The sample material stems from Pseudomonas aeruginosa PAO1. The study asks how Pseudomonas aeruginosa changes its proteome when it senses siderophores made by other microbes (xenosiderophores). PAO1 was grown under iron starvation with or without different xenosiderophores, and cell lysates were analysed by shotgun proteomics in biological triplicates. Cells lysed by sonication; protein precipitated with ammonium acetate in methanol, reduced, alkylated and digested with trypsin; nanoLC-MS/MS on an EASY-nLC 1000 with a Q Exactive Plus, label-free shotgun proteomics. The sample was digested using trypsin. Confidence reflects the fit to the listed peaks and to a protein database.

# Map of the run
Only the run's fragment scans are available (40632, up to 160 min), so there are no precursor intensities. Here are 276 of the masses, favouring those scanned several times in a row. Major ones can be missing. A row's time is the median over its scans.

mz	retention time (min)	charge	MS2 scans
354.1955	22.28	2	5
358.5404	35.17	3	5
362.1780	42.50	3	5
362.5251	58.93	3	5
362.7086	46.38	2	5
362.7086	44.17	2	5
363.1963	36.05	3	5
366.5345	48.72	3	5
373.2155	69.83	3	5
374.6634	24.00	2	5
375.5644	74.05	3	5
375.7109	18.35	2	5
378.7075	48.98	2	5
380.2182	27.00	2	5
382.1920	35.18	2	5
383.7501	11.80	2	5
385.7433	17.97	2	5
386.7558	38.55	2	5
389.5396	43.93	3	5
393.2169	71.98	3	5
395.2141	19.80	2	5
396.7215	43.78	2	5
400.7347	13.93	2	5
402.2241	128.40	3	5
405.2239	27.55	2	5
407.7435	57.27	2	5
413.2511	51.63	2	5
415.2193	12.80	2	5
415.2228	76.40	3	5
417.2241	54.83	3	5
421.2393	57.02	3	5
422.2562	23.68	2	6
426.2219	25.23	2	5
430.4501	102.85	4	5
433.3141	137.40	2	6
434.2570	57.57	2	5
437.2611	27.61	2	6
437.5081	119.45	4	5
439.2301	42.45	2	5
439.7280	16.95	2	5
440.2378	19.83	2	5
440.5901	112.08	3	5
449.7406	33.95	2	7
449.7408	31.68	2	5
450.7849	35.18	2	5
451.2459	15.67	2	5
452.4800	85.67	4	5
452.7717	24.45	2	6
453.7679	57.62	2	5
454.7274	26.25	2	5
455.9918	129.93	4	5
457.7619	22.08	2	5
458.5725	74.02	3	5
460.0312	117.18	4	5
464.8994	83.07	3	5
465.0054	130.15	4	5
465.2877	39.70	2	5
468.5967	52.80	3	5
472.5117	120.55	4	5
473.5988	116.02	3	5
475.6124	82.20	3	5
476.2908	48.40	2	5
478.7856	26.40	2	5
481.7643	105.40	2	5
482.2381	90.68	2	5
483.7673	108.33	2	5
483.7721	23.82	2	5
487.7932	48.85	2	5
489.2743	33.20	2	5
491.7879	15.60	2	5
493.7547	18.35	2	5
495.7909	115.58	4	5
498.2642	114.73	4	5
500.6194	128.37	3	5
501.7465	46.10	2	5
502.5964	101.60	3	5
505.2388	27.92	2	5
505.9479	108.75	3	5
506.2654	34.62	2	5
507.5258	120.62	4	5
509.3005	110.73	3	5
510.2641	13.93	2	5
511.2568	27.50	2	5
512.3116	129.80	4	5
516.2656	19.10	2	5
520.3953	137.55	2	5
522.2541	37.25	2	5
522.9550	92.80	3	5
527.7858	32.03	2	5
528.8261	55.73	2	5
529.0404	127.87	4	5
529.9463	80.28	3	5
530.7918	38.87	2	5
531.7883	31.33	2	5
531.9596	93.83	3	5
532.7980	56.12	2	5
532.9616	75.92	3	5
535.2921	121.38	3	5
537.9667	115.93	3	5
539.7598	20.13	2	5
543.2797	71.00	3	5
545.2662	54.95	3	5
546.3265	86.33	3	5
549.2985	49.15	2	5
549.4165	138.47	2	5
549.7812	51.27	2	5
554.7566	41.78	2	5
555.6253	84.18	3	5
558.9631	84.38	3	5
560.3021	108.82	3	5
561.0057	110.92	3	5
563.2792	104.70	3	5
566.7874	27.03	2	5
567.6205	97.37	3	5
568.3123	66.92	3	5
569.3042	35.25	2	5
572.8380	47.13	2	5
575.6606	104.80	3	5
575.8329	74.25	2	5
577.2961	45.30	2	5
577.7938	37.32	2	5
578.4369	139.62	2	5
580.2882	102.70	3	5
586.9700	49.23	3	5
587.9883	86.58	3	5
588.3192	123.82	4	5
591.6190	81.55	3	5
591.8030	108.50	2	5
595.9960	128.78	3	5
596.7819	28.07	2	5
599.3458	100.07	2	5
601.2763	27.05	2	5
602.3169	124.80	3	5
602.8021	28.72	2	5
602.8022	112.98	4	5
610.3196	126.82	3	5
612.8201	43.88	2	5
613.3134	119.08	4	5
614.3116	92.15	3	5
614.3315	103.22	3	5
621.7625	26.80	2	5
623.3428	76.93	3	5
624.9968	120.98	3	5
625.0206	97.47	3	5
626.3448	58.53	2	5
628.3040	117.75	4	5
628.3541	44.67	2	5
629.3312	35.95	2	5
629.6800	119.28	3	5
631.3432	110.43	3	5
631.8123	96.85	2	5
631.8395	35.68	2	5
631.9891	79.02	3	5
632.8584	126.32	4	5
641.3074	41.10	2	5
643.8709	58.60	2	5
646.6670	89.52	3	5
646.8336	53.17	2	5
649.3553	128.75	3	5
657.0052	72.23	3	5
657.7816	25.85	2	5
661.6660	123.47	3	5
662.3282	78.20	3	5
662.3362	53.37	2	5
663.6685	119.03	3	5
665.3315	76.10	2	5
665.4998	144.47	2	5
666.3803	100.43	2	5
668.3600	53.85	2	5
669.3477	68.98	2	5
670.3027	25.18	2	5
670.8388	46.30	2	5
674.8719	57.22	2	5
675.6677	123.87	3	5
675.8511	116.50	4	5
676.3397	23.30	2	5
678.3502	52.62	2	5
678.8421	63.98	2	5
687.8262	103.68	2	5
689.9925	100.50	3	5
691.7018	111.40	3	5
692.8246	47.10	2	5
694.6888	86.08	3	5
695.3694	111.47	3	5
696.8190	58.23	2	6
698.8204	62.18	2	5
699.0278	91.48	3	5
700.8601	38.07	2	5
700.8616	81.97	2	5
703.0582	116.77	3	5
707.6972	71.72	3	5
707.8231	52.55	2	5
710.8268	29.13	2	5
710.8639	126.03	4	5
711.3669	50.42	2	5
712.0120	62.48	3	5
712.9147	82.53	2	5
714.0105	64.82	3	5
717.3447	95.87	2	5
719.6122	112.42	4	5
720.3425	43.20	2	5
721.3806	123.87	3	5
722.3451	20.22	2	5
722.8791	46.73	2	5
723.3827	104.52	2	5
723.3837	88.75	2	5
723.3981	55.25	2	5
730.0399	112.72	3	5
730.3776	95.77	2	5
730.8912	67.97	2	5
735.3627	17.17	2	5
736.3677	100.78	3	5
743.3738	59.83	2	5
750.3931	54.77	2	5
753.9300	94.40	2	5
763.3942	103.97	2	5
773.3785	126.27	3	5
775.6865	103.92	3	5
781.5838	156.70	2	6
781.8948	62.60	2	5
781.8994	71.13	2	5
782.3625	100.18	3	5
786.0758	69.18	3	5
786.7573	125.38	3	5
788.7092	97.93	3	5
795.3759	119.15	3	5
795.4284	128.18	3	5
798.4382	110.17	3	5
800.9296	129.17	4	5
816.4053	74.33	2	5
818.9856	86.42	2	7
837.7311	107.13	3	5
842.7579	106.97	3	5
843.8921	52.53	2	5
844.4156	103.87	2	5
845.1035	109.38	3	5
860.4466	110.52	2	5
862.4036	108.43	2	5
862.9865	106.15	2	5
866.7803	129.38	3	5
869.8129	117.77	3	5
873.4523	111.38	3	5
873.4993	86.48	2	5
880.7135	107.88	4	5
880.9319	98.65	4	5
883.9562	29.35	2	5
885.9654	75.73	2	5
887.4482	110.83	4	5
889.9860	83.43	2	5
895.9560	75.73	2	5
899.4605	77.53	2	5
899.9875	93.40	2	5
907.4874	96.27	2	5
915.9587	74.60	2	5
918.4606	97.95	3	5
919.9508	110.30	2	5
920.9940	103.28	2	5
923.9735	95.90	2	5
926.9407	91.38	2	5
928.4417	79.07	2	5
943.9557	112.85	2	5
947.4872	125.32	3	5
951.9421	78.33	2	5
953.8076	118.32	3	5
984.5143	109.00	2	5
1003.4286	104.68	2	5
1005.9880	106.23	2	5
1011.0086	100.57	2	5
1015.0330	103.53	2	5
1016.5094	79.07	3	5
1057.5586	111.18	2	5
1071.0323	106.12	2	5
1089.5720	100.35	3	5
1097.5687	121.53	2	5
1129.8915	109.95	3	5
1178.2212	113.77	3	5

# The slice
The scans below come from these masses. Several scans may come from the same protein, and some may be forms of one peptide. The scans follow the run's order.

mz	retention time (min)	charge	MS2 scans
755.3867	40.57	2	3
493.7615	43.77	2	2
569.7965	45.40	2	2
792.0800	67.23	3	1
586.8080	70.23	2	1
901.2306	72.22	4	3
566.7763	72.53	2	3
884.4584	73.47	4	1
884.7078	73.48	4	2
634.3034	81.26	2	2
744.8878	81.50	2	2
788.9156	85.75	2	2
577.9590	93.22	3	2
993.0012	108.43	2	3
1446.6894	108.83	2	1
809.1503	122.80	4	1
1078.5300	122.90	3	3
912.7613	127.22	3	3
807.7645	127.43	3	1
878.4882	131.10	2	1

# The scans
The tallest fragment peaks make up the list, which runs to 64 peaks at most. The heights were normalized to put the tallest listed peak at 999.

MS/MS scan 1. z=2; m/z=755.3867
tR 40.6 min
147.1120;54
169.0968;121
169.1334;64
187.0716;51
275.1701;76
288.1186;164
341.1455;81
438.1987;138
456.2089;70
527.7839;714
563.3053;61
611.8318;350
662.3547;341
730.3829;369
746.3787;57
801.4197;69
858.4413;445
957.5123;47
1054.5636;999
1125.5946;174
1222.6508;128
Marked peaks:
mz,ion
147.11,y1
275.17,y3
730.38,y7
801.42,y8
858.44,y9
957.51,y10
1054.56,y11
527.78,y11++
1125.59,y12
563.31,y12++
1222.65,y13
611.83,y13++
662.35,y14++
187.07,b2
288.12,b3
456.21,b5
438.20,b5-H2O
746.38,p-H2O++
169.10,PA internal
Candidates, best first:
* ADTPAPVGAPSRDGAK (confidence 99%)
Protein: Dihydrolipoyllysine-residue acetyltransferase component of pyruvate dehydrogenase complex (aceF, Q59638)

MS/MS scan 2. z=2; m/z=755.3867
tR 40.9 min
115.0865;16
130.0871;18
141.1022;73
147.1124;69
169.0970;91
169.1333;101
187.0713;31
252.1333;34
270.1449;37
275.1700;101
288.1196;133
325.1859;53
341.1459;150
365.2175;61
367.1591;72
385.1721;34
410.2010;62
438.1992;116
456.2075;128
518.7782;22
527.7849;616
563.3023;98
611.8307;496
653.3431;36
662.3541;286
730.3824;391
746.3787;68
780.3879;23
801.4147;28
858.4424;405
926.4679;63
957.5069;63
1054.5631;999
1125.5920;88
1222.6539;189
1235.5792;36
The same precursor as scan 1 and at about the same time. Shared peaks include scan 1's y10, y11, y11++, y12, y12++, y13, y13++ and y14++.
Marked peaks:
mz,ion
147.11,y1
275.17,y3
730.38,y7
801.41,y8
858.44,y9
957.51,y10
1054.56,y11
527.78,y11++
1125.59,y12
563.30,y12++
1222.65,y13
611.83,y13++
662.35,y14++
187.07,b2
288.12,b3
385.17,b4
456.21,b5
780.39,b9
130.09,y1-NH3
518.78,y11-H2O++
653.34,y14-H2O++
367.16,b4-H2O
438.20,b5-H2O
746.38,p-H2O++
141.10,PA-CO internal
169.10,PA internal
252.13,TPA-H2O internal
270.14,TPA internal
325.19,APVG internal
365.22,PAPV internal
Candidates, best first:
* ADTPAPVGAPSRDGAK (confidence 99%)
Protein: Dihydrolipoyllysine-residue acetyltransferase component of pyruvate dehydrogenase complex (aceF, Q59638)

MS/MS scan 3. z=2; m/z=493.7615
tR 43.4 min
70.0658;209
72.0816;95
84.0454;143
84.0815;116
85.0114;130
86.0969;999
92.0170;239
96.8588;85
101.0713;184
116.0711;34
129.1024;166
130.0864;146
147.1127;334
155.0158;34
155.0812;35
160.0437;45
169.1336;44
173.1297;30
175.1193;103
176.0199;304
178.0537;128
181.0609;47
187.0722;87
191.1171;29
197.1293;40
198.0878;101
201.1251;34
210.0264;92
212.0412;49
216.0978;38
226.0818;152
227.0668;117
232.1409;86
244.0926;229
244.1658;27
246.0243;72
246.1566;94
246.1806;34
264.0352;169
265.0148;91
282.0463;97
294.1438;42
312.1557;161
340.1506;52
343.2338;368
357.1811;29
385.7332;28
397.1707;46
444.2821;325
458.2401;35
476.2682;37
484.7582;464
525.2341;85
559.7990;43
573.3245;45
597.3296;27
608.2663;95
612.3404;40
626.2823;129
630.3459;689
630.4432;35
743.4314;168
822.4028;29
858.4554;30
Marked peaks:
mz,ion
147.11,y1
246.18,y2
343.23,y3
444.28,y4
573.32,y5
630.35,y6
743.43,y7
858.46,y8
244.09,b2
357.18,b3
129.10,y1-H2O
130.09,y1-NH3
612.34,y6-H2O
226.08,b2-H2O
227.07,b2-NH3
340.15,b3-NH3
397.17,b4-NH3
525.23,b5-H2O
626.28,b6-H2O
822.40,b8-H2O
101.07,a1
216.10,a2
484.76,p-H2O++
169.13,PV-CO internal
187.07,GE internal
197.13,PV internal
70.07,imm P
72.08,imm V
84.05,imm E-H2O
84.08,imm K-NH3
86.10,imm L/I
Candidates, best first:
* QDIGETPVK (confidence 99%)
Protein: P-type Zn(2+) transporter (ALP65_00296, A0A3M5E370)

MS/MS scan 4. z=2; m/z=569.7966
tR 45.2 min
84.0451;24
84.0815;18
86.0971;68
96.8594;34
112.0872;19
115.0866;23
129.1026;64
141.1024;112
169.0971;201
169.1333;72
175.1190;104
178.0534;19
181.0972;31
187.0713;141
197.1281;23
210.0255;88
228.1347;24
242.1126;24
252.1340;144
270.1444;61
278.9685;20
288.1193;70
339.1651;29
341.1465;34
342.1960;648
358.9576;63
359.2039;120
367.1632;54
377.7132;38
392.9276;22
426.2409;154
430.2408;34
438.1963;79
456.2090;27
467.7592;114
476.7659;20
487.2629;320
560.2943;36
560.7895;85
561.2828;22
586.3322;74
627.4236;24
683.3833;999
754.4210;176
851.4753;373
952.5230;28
Relative to scan 1, this peptide measures about 371.18 Da lighter. Recurring here: that scan's b2, b3 and b5. Moved by the same mass: that scan's y7 to 359.20 (y3 here), y8 to 430.24 (y4 here), y9 to 487.26 (y5 here), y10 to 586.33 (y6 here), y11 to 683.38 (y7 here).
Marked peaks:
mz,ion
175.12,y1
359.20,y3
430.24,y4
487.26,y5
586.33,y6
683.38,y7
342.20,y7++
754.42,y8
377.71,y8++
851.48,y9
426.24,y9++
952.52,y10
476.77,y10++
187.07,b2
288.12,b3
456.21,b5
467.76,y10-H2O++
367.16,b4-H2O
438.20,b5-H2O
560.79,p-H2O++
561.28,p-NH3++
141.10,PA-CO internal
169.10,PA internal
169.13,PV-CO internal
197.13,PV internal
228.13,VGA internal
252.13,TPA-H2O internal
270.14,TPA internal
112.09,imm R-NH3
Candidates, best first:
* ADTPAPVGAPSR (confidence 99%)
Protein: Dihydrolipoyllysine-residue acetyltransferase component of pyruvate dehydrogenase complex (aceF, Q59638)

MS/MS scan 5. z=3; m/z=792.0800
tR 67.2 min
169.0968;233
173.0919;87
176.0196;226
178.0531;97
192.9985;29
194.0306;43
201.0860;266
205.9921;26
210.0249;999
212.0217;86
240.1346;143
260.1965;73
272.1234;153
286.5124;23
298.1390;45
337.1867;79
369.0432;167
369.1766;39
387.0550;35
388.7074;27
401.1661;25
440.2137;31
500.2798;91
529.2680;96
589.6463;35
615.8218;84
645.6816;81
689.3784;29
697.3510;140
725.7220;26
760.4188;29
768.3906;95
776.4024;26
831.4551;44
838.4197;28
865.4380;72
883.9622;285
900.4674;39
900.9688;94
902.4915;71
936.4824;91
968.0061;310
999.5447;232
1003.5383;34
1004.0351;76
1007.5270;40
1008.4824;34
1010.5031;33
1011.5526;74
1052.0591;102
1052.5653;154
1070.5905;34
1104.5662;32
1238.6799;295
Marked peaks:
mz,ion
260.20,y2
689.38,y6
760.42,y7
831.46,y8
902.49,y9
999.54,y10
500.28,y10++
1070.59,y11
1238.68,y13
883.96,y18++
968.01,y20++
1003.54,y21++
1052.06,y22++
201.09,b2
272.12,b3
369.18,b4
440.21,b5
1008.48,b11
936.48,b21++
1052.57,y11-H2O
173.09,a2
169.10,AP internal
240.13,APA internal
298.14,EAP internal
337.19,APAP internal
401.17,PSES internal
1004.04,y21++ iso1
Candidates, best first:
* AEAPAPAPSESKPAAPAAASVQDIK (confidence 99%)
Protein: Dihydrolipoyllysine-residue acetyltransferase component of pyruvate dehydrogenase complex (aceF, Q59638)

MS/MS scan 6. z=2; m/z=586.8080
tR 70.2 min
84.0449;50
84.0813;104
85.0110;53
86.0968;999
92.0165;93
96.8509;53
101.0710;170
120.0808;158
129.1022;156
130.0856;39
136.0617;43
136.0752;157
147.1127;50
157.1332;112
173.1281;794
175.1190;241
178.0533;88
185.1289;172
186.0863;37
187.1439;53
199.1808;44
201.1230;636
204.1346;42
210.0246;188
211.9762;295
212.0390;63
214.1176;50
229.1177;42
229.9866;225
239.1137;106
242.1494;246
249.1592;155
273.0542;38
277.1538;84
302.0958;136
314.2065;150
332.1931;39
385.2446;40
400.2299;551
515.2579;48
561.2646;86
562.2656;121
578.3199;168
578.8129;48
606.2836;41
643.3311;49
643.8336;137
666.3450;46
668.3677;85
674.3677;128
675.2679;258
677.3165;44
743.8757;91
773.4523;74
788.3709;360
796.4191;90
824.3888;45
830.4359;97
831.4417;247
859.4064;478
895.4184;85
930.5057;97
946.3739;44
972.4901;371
Marked peaks:
mz,ion
175.12,y1
400.23,y3
515.26,y4
788.37,y6
859.41,y7
972.49,y8
201.12,b2
314.21,b3
385.24,b4
173.13,a2
157.13,IA-CO internal
185.13,IA internal
84.04,imm Q-NH3
86.10,imm L/I
101.07,imm Q
Candidates, best first:
* TVIALC(cam)DPQR (confidence 99%)
Protein: P-type Zn(2+) transporter (ALP65_00296, A0A3M5E370)

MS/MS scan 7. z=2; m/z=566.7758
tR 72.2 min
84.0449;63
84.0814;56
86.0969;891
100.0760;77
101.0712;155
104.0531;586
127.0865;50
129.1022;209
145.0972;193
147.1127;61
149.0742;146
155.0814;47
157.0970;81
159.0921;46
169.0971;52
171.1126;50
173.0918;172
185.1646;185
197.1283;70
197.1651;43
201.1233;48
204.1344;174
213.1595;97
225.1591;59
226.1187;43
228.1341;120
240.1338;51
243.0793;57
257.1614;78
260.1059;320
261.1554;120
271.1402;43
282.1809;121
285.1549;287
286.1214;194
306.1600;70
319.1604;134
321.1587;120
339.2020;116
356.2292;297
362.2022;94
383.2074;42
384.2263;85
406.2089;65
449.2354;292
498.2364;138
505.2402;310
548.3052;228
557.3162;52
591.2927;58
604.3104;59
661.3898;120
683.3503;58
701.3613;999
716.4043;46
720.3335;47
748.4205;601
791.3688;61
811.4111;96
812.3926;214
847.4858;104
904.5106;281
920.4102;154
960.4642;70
Marked peaks:
mz,ion
147.11,y1
204.13,y2
319.16,y3
505.24,y4
604.31,y5
701.36,y6
960.46,y8
173.09,b2
129.10,y1-H2O
683.35,y6-H2O
811.41,y7-H2O
812.39,y7-NH3
406.21,y7-H2O++
155.08,b2-H2O
286.12,b3-H2O
145.10,a2
383.21,PVW internal
498.24,PVWD internal
84.04,imm Q-NH3
84.08,imm K-NH3
101.07,imm Q
104.05,imm M
159.09,imm W
Candidates, best first:
* ATMQPVWDGK (confidence 99%)
Protein: Dihydrolipoyllysine-residue acetyltransferase component of pyruvate dehydrogenase complex (aceF, Q59638)
Probably co-isolated: GGLGVSIVSTNK (2+), giving b3 228.13, y2 261.16, b4 285.15, y3 362.20, b5 384.23, y4 449.24, y5 548.31, y6 661.39, y7 748.42, y8 847.49, y9 904.51

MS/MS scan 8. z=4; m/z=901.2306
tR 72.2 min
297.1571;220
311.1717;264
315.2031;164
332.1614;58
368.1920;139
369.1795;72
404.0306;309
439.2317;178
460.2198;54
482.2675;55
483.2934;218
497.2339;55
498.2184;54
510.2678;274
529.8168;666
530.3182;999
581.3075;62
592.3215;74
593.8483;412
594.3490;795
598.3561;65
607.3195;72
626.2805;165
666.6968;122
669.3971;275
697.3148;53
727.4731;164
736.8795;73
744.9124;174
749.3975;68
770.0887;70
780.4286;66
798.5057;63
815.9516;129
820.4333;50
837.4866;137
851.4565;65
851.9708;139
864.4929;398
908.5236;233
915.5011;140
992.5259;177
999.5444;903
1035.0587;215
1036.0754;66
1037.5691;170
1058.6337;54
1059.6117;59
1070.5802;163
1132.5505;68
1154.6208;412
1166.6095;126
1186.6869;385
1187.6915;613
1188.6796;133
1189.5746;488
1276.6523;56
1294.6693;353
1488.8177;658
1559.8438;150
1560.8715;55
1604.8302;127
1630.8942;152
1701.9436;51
Marked peaks:
mz,ion
315.20,y3
483.29,y5
864.49,y10
1488.82,y16
744.91,y16++
1559.84,y17
780.43,y17++
1630.89,y18
815.95,y18++
1701.94,y19
915.50,y20++
999.54,y22++
666.70,y22+++
1035.06,y23++
1070.58,y24++
1154.62,y26++
770.09,y26+++
598.36,b6
669.40,b7
837.49,b9
908.52,b10
1037.57,b11
1166.61,b12
1294.67,b13
1604.83,b17
851.46,b18++
1276.65,b13-H2O
297.16,QPA internal
311.17,AAPA internal
368.19,QPAA internal
369.18,PAAE internal
439.23,PAQAA internal
497.23,PAAEQ internal
498.22,PAAEE internal
510.27,PAQAAA internal
626.28,PAAEEQ internal
Candidates, best first:
* LKVEGAAPAAEEQPAAAPAQAAAPAAEQKPAAAAPAPAK (confidence 99%)
Protein: Dihydrolipoyllysine-residue acetyltransferase component of pyruvate dehydrogenase complex (aceF, Q59638)

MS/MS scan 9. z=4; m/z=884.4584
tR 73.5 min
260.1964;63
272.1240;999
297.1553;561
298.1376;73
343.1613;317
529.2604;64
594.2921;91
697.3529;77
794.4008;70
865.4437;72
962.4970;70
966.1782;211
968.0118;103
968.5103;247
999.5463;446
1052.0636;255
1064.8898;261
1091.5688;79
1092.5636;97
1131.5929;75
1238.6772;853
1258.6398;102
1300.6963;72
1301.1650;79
Against scan 5, the neutral mass is about 1160.59 Da heavier. Shared peaks include scan 5's b3, y2, y10, y13, y20++ and y22++.
Marked peaks:
mz,ion
260.20,y2
999.55,y10
1238.68,y13
968.01,y20++
1052.06,y22++
966.18,y30+++
1064.89,y33+++
272.12,b3
343.16,b4
297.16,PAQ internal
298.14,PEA internal
529.26,PSESK internal
594.29,PAQPEA internal
Candidates, best first:
* AEAAPAQPEAPKAEAPAPAPSESKPAAPAAASVQDIK (confidence 60%)
* anything else (confidence 40%)
Protein: Dihydrolipoyllysine-residue acetyltransferase component of pyruvate dehydrogenase complex (aceF, Q59638), if the peptide is right

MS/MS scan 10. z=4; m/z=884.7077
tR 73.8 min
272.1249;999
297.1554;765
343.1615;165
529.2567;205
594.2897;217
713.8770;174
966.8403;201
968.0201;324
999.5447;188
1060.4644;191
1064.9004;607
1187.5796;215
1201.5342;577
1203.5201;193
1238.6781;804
Marked peaks:
mz,ion
999.54,y10
1238.68,y13
968.02,y20++
1064.90,y33+++
272.12,b3
343.16,b4
297.16,PAQ internal
594.29,PAQPEA internal
Candidates, best first:
* AEAAPAQPEAPKAEAPAPAPSESKPAAPAAASVQDIK isolated at M+1 (confidence 60%)
* anything else (confidence 40%)
Protein: Dihydrolipoyllysine-residue acetyltransferase component of pyruvate dehydrogenase complex (aceF, Q59638), if the peptide is right

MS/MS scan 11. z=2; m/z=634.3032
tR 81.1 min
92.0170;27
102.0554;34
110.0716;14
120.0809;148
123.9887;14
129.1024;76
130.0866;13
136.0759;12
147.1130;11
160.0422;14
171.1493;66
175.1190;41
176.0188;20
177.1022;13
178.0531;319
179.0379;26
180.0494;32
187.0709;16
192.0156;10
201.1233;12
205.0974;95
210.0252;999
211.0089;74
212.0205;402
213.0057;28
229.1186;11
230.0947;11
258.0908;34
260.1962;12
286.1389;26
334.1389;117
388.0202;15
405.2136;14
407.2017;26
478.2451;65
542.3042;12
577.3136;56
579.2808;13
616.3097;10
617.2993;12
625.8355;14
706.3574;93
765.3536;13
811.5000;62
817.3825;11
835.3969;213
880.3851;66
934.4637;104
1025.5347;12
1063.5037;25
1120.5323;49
Marked peaks:
mz,ion
175.12,y1
407.20,y3
478.25,y4
577.31,y5
706.36,y6
835.40,y7
934.46,y8
1063.50,y9
1120.53,y10
205.10,b2
334.14,b3
817.38,y7-H2O
177.10,a2
286.14,GEV internal
102.06,imm E
120.08,imm F
Candidates, best first:
* FGEVEEVAMTR (confidence 99%)
Protein: Dihydrolipoyllysine-residue acetyltransferase component of pyruvate dehydrogenase complex (aceF, Q59638)

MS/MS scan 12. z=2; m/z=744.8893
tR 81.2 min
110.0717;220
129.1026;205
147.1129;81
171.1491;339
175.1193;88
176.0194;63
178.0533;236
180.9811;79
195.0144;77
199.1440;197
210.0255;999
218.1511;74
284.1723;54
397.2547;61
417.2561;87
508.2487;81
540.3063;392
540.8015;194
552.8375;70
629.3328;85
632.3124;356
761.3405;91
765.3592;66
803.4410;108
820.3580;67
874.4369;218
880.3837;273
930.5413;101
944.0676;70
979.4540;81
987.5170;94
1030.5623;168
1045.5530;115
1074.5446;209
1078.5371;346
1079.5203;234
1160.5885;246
Marked peaks:
mz,ion
147.11,y1
284.17,y2
397.25,y3
930.54,y8
1045.55,y9
1160.59,y10
880.38,b8
979.45,b9
129.10,y1-H2O
110.07,imm H
Candidates, best first:
* LSQDN(deam)GYTVLLHK (confidence 98%)
Protein: P-type Zn(2+) transporter (ALP65_00296, A0A3M5E370)

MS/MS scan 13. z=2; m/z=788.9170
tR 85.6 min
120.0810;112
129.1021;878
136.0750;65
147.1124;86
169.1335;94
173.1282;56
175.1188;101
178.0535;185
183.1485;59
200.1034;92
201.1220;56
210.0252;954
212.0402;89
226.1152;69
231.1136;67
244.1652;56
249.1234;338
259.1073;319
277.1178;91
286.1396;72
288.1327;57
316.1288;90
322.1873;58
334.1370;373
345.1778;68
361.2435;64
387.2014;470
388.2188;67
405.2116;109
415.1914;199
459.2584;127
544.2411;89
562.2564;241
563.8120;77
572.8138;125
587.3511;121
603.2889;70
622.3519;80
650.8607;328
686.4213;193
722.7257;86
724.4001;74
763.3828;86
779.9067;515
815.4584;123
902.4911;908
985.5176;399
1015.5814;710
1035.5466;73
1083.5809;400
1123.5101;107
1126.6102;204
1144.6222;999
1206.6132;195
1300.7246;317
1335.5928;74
Marked peaks:
mz,ion
147.11,y1
244.17,y2
388.22,y4
459.26,y5
587.35,y6
686.42,y7
815.46,y8
902.49,y9
1015.58,y10
1144.62,y11
572.81,y11++
622.35,y12++
1300.72,y13
650.86,y13++
724.40,y14++
277.12,b2
334.14,b3
562.26,b5
129.10,y1-H2O
1126.61,y11-H2O
563.81,y11-H2O++
259.11,b2-H2O
316.13,b3-H2O
415.19,b4-H2O
544.24,b5-H2O
249.12,a2
779.91,p-H2O++
173.13,LS-CO internal
201.12,LS internal
286.14,GVE internal
120.08,imm F
Candidates, best first:
* EFGVELSEVKASGPK (confidence 99%)
Protein: Dihydrolipoyllysine-residue acetyltransferase component of pyruvate dehydrogenase complex (aceF, Q59638)

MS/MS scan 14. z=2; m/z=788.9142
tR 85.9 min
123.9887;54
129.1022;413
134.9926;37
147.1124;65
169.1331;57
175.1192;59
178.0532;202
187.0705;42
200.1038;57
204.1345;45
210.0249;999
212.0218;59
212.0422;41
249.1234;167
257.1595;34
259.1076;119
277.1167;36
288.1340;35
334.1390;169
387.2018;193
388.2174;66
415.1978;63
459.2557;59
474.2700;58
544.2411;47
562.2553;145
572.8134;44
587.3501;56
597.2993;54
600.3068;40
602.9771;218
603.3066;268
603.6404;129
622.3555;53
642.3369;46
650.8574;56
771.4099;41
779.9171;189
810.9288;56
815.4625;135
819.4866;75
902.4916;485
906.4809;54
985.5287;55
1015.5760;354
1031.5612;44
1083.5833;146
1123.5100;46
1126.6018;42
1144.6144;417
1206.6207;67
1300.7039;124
The same precursor as scan 13 and at about the same time. The peaks in common include that scan's y6, y8, y9, y10, y11, y11++, y13 and y13++.
Marked peaks:
mz,ion
147.11,y1
388.22,y4
459.26,y5
587.35,y6
815.46,y8
902.49,y9
1015.58,y10
1144.61,y11
572.81,y11++
1300.70,y13
650.86,y13++
277.12,b2
334.14,b3
562.26,b5
129.10,y1-H2O
1126.60,y11-H2O
259.11,b2-H2O
415.20,b4-H2O
544.24,b5-H2O
249.12,a2
Candidates, best first:
* EFGVELSEVKASGPK (confidence 99%)
Protein: Dihydrolipoyllysine-residue acetyltransferase component of pyruvate dehydrogenase complex (aceF, Q59638)

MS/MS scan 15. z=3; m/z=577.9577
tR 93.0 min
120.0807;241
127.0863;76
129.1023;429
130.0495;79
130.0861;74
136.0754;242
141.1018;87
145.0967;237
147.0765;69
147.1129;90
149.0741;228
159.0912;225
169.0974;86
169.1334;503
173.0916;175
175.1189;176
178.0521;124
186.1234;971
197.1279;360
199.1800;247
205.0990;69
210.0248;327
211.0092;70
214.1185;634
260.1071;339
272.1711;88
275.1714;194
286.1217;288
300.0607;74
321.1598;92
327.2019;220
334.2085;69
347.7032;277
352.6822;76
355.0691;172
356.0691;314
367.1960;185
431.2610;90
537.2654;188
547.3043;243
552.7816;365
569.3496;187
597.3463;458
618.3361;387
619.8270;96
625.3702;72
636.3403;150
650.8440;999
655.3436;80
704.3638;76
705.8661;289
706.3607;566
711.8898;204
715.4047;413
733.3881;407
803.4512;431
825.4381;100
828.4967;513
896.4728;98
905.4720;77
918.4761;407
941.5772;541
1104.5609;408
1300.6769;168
Against scan 7, the neutral mass is about 599.31 Da heavier. The peaks in common include that scan's b2. Moved by the same mass: that scan's y2 to 803.45 (y7 here), y3 to 918.48 (y8 here), y4 to 1104.56 (y9 here), y6 to 1300.68 (y11 here).
Marked peaks:
mz,ion
175.12,y1
272.17,y2
547.30,y4
618.34,y5
803.45,y7
918.48,y8
1104.56,y9
552.78,y9++
1300.68,y11
650.84,y11++
173.09,b2
705.87,y12-H2O++
706.36,y12-NH3++
286.12,b3-H2O
145.10,a2
120.08,imm F
159.09,imm W
Candidates, best first:
* ATMQPVWDGKAFQPR (confidence 99%)
Protein: Dihydrolipoyllysine-residue acetyltransferase component of pyruvate dehydrogenase complex (aceF, Q59638)
Probably co-isolated: NLRGGVPMATPVFDGAK (3+), giving y1 147.11, y3 275.17, y5 537.27, b6 597.35, y7 733.39, b8 825.44, b9 896.47, y9 905.47

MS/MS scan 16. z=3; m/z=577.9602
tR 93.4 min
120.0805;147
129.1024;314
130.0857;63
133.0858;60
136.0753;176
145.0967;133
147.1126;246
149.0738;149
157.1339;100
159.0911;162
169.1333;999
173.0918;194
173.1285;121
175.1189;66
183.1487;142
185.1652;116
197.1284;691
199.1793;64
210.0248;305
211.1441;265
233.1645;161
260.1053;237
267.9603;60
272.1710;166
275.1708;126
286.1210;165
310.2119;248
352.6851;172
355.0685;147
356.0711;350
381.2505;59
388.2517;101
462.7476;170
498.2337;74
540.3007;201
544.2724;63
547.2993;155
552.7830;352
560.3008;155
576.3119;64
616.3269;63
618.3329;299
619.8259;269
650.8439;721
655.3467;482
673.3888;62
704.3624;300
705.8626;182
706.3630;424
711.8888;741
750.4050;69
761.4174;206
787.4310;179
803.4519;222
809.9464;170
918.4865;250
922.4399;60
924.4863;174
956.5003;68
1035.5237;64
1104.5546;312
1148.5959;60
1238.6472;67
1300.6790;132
Same precursor as scan 15 and at about the same time. The peaks in common include scan 15's y4, y5, y7, y8, y9, y9++, y11 and y11++.
Marked peaks:
mz,ion
175.12,y1
272.17,y2
547.30,y4
618.33,y5
803.45,y7
918.49,y8
1104.55,y9
552.78,y9++
1300.68,y11
650.84,y11++
173.09,b2
544.27,y9-NH3++
705.86,y12-H2O++
706.36,y12-NH3++
286.12,b3-H2O
145.10,a2
498.23,PVWD internal
120.08,imm F
159.09,imm W
Candidates, best first:
* ATMQPVWDGKAFQPR (confidence 99%)
Protein: Dihydrolipoyllysine-residue acetyltransferase component of pyruvate dehydrogenase complex (aceF, Q59638)
Probably co-isolated: IPVIASGGIHNLGDIQK (3+), giving y1 147.11, b2 211.14, y2 275.17, b3 310.21, y5 560.30, y6 673.39, y7 787.43, y8 924.49, y12 1238.65

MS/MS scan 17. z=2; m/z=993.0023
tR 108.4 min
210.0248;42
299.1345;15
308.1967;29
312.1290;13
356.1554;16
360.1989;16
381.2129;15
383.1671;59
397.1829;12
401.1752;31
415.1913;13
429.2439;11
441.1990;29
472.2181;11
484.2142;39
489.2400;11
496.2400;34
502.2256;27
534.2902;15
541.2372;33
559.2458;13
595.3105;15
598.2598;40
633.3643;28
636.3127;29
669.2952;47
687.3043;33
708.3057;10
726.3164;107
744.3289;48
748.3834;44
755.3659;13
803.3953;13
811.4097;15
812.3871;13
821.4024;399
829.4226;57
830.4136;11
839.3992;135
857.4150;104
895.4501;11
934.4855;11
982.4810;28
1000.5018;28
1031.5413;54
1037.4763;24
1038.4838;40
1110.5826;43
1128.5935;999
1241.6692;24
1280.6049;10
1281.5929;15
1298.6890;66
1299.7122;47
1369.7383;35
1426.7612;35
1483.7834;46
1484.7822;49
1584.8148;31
Marked peaks:
mz,ion
381.21,y3
496.24,y4
595.31,y5
821.40,y7
934.49,y8
1031.54,y9
1128.59,y10
1241.67,y11
1298.69,y12
1369.74,y13
1426.76,y14
1483.78,y15
1584.81,y16
401.18,b6
502.23,b7
559.25,b8
687.30,b10
744.33,b11
857.42,b12
803.40,y7-H2O
1110.58,y10-H2O
312.13,b5-H2O
383.17,b6-H2O
484.21,b7-H2O
541.24,b8-H2O
598.26,b9-H2O
669.30,b10-H2O
726.32,b11-H2O
839.40,b12-H2O
308.20,IPP internal
441.20,PEVD internal
534.29,PPIPE internal
633.36,PPIPEV internal
1484.78,y15 iso1
Candidates, best first:
* SGGAGATGGAGIPPIPEVDFSK (confidence 99%)
Protein: Dihydrolipoyllysine-residue acetyltransferase component of pyruvate dehydrogenase complex (aceF, Q59638)

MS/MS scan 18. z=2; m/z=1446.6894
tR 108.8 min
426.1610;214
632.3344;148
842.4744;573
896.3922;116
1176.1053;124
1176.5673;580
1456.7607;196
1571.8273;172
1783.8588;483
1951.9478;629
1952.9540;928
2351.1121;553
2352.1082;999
Marked peaks:
mz,ion
632.33,y6
842.47,y8
1456.76,y14
1783.86,y17
1951.95,y19
2351.11,y23
426.16,b5-NH3
1952.95,y19 iso1
2352.11,y23 iso1
Candidates, best first:
* QAGDAVPSSQPAPDDWATGAQPLASDALR (confidence 60%)
* anything else (confidence 40%)
Protein: P-type Zn(2+) transporter (ALP65_00296, A0A3M5E370), if the peptide is right

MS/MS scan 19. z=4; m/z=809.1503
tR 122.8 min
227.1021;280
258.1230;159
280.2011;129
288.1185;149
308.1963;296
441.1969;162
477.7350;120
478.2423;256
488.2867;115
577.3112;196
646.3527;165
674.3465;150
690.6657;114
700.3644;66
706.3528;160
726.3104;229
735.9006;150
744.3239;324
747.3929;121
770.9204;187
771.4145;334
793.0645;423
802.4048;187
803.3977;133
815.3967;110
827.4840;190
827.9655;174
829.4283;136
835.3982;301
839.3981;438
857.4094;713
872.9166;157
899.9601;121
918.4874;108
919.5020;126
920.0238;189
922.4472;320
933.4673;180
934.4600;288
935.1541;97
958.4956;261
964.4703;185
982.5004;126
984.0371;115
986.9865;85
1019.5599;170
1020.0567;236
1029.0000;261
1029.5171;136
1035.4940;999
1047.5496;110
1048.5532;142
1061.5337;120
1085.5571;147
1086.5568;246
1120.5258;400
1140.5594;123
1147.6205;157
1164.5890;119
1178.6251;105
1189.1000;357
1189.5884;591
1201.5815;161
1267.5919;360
Against scan 11, this peptide measures about 1965.98 Da heavier. The peaks in common include scan 11's y4, y5, y6, y7, y8 and y10.
Marked peaks:
mz,ion
478.24,y4
577.31,y5
706.35,y6
835.40,y7
934.46,y8
1120.53,y10
1267.59,y11
815.40,y14++
872.92,y15++
922.45,y16++
1035.49,y18++
690.67,y18+++
1140.56,y20++
1189.10,y21++
793.06,y21+++
744.32,b11
857.41,b12
1164.59,b15
726.31,b11-H2O
839.40,b12-H2O
227.10,PE internal
308.20,IPP internal
441.20,PEVD internal
Candidates, best first:
* SGGAGATGGAGIPPIPEVDFSKFGEVEEVAMTR (confidence 90%)
Protein: Dihydrolipoyllysine-residue acetyltransferase component of pyruvate dehydrogenase complex (aceF, Q59638)

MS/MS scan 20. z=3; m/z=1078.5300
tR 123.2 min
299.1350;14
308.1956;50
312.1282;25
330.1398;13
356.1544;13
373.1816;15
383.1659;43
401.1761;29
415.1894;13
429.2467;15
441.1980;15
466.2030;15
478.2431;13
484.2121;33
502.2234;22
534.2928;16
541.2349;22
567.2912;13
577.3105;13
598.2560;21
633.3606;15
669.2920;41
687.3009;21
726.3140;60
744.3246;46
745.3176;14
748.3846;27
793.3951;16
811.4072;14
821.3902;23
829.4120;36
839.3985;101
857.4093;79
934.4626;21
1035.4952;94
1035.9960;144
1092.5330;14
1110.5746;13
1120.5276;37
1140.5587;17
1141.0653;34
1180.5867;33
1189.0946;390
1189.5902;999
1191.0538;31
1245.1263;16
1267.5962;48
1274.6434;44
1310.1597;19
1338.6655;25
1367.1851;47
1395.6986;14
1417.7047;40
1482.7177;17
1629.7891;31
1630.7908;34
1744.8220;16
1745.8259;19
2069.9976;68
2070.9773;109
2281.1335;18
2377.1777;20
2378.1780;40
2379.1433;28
The same neutral mass as scan 19, at another charge and at about the same time. Recurring here: that scan's y4, y5, y8, y10, y11, y18++, y20++ and y21++.
Marked peaks:
mz,ion
478.24,y4
577.31,y5
934.46,y8
1120.53,y10
1267.60,y11
1395.70,y12
1482.72,y13
1629.79,y14
1744.82,y15
2070.00,y18
1035.50,y18++
1140.56,y20++
2377.18,y21
1189.09,y21++
330.14,b5
401.18,b6
502.22,b7
687.30,b10
744.32,b11
857.41,b12
1180.59,y21-NH3++
312.13,b5-H2O
383.17,b6-H2O
484.21,b7-H2O
541.23,b8-H2O
598.26,b9-H2O
669.29,b10-H2O
726.31,b11-H2O
839.40,b12-H2O
373.18,a6
829.41,a12
308.20,IPP internal
441.20,PEVD internal
534.29,PPIPE internal
633.36,PPIPEV internal
1036.00,y18++ iso1
1141.07,y20++ iso1
1189.59,y21++ iso1
1630.79,y14 iso1
1745.83,y15 iso1
2378.18,y21 iso1
Candidates, best first:
* SGGAGATGGAGIPPIPEVDFSKFGEVEEVAMTR (confidence 99%)
Protein: Dihydrolipoyllysine-residue acetyltransferase component of pyruvate dehydrogenase complex (aceF, Q59638)

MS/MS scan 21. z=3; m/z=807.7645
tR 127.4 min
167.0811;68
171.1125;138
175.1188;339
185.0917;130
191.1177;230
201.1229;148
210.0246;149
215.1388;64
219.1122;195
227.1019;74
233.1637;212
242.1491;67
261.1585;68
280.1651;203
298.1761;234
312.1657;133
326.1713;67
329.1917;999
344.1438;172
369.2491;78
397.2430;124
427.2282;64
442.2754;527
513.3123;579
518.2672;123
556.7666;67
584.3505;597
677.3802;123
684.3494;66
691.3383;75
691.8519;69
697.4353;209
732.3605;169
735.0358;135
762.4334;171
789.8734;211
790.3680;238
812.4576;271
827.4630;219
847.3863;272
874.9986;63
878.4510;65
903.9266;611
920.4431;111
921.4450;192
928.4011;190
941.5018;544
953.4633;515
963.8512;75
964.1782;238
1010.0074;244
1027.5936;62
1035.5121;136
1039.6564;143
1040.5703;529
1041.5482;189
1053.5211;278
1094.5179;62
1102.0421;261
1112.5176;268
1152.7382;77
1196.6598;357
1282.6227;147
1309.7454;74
Marked peaks:
mz,ion
175.12,y1
329.19,y3
442.28,y4
513.31,y5
584.35,y6
697.44,y7
812.46,y8
941.50,y9
1040.57,y10
1196.66,y12
1309.75,y13
171.11,b2
242.15,b3
427.23,b5
928.40,b10
1112.52,b12
1282.62,b14
312.17,y3-NH3
1094.52,b12-H2O
344.14,VED internal
369.25,LGVV internal
Candidates, best first:
* AVANAAEEDGLALGVVEDLAALPGR (confidence 90%)
Protein: P-type Zn(2+) transporter (ALP65_00296, A0A3M5E370)

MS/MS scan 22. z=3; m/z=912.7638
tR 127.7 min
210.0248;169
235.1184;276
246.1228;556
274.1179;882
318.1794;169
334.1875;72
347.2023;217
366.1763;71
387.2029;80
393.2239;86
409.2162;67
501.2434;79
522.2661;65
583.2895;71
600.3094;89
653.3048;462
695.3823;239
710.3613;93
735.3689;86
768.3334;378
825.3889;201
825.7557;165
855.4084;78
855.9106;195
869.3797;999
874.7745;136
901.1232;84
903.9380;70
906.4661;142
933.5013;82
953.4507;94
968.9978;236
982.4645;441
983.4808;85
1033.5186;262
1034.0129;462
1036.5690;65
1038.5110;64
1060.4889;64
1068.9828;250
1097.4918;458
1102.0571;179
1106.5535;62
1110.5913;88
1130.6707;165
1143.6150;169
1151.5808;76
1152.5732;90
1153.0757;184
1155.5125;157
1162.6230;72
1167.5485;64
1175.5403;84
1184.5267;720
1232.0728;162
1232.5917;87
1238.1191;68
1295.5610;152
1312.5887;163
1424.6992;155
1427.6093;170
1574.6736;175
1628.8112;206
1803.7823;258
Marked peaks:
mz,ion
393.22,y3
522.27,y4
653.30,y5
768.33,y6
869.38,y7
982.46,y8
1097.49,y9
1184.53,y10
1312.59,y11
1427.61,y12
1574.67,y13
1803.78,y15
1068.98,y18++
1175.54,y20++
1232.07,y21++
274.12,b2
387.20,b3
501.24,b4
600.31,b5
933.50,b8
1424.70,b12
1295.56,y11-NH3
583.29,b5-NH3
246.12,a2
235.12,PH internal
334.19,VPH internal
710.36,PHVTQF internal
Candidates, best first:
* SWLNVPHVTQFDQSDITDMEAFR (confidence 99%)
Protein: Dihydrolipoyllysine-residue acetyltransferase component of pyruvate dehydrogenase complex (aceF, Q59638)

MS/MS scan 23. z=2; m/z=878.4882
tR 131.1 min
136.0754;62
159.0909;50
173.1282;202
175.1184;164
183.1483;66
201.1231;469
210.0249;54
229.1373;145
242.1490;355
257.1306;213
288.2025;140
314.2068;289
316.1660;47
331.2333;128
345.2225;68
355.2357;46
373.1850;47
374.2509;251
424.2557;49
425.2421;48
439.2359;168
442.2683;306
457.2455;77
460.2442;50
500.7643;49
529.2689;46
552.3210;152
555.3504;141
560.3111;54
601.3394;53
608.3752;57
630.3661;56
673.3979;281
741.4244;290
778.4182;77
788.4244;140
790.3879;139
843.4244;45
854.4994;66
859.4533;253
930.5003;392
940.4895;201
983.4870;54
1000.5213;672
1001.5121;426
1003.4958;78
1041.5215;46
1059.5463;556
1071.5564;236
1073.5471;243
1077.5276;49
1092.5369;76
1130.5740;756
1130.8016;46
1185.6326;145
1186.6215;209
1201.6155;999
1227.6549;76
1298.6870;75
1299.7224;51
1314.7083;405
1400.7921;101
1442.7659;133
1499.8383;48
Marked peaks:
mz,ion
175.12,y1
374.25,y3
560.31,y5
673.40,y6
788.42,y7
859.45,y8
930.50,y9
1059.55,y10
1130.57,y11
1201.62,y12
1314.71,y13
1442.77,y14
778.42,y15++
201.12,b2
314.21,b3
442.27,b4
555.35,b5
457.25,y9-NH3++
1041.52,y10-H2O
424.26,b4-H2O
425.24,b4-NH3
608.38,b6-H2O
173.13,a2
242.15,LQ internal
355.24,LLQ internal
Candidates, best first:
* SLLQLAAEAADLADKAR (confidence 99%)
Protein: Dihydrolipoyllysine-residue acetyltransferase component of pyruvate dehydrogenase complex (aceF, Q59638)
Probably co-isolated: LFNEFAELAGPFAGVAPLC(cam)LENVR (3+), giving y6 790.39, y8 1000.52, y9 1071.56, b10 1092.54, y11 1227.65, y12 1298.69

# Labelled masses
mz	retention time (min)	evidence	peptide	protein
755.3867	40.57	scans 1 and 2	ADTPAPVGAPSRDGAK	aceF
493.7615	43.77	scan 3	QDIGETPVK	P-type Zn(2+) transporter (A0A3M5E370)
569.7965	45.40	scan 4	ADTPAPVGAPSR	aceF
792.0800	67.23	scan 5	AEAPAPAPSESKPAAPAAASVQDIK	aceF
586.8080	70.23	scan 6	TVIALC(cam)DPQR	P-type Zn(2+) transporter (A0A3M5E370)
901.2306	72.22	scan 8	LKVEGAAPAAEEQPAAAPAQAAAPAAEQKPAAAAPAPAK	aceF
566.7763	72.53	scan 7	ATMQPVWDGK	aceF
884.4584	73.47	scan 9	AEAAPAQPEAPKAEAPAPAPSESKPAAPAAASVQDIK (uncertain)	aceF, if the peptide is right
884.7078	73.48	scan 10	AEAAPAQPEAPKAEAPAPAPSESKPAAPAAASVQDIK isolated at M+1 (uncertain)	aceF, if the peptide is right
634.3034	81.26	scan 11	FGEVEEVAMTR	aceF
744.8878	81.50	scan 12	LSQDN(deam)GYTVLLHK	P-type Zn(2+) transporter (A0A3M5E370)
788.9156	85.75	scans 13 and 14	EFGVELSEVKASGPK	aceF
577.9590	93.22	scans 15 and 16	ATMQPVWDGKAFQPR	aceF
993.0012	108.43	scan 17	SGGAGATGGAGIPPIPEVDFSK	aceF
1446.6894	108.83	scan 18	QAGDAVPSSQPAPDDWATGAQPLASDALR (uncertain)	P-type Zn(2+) transporter (A0A3M5E370), if the peptide is right
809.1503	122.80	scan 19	SGGAGATGGAGIPPIPEVDFSKFGEVEEVAMTR	aceF
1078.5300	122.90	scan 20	SGGAGATGGAGIPPIPEVDFSKFGEVEEVAMTR	aceF
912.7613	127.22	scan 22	SWLNVPHVTQFDQSDITDMEAFR	aceF
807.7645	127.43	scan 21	AVANAAEEDGLALGVVEDLAALPGR	P-type Zn(2+) transporter (A0A3M5E370)
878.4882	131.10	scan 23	SLLQLAAEAADLADKAR	aceF

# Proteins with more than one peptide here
- Scans 1, 2, 4, 5, 7, 8, 11, 13, 14, 15, 16, 17, 19, 20, 22 and 23: 12 peptides of Dihydrolipoyllysine-residue acetyltransferase component of pyruvate dehydrogenase complex (aceF, Q59638). These scans cover residues 99-123, 192-246, 259-273, 294-326, 338-360, 435-451 and 495-509 of its 547 residues. Scans 9 and 10 may belong here too.
- Scans 3, 6, 12 and 21: 4 peptides of P-type Zn(2+) transporter (ALP65_00296, A0A3M5E370). These scans cover residues 72-84, 88-96, 231-255 and 297-306 of its 492 residues. Scan 18 may belong here too.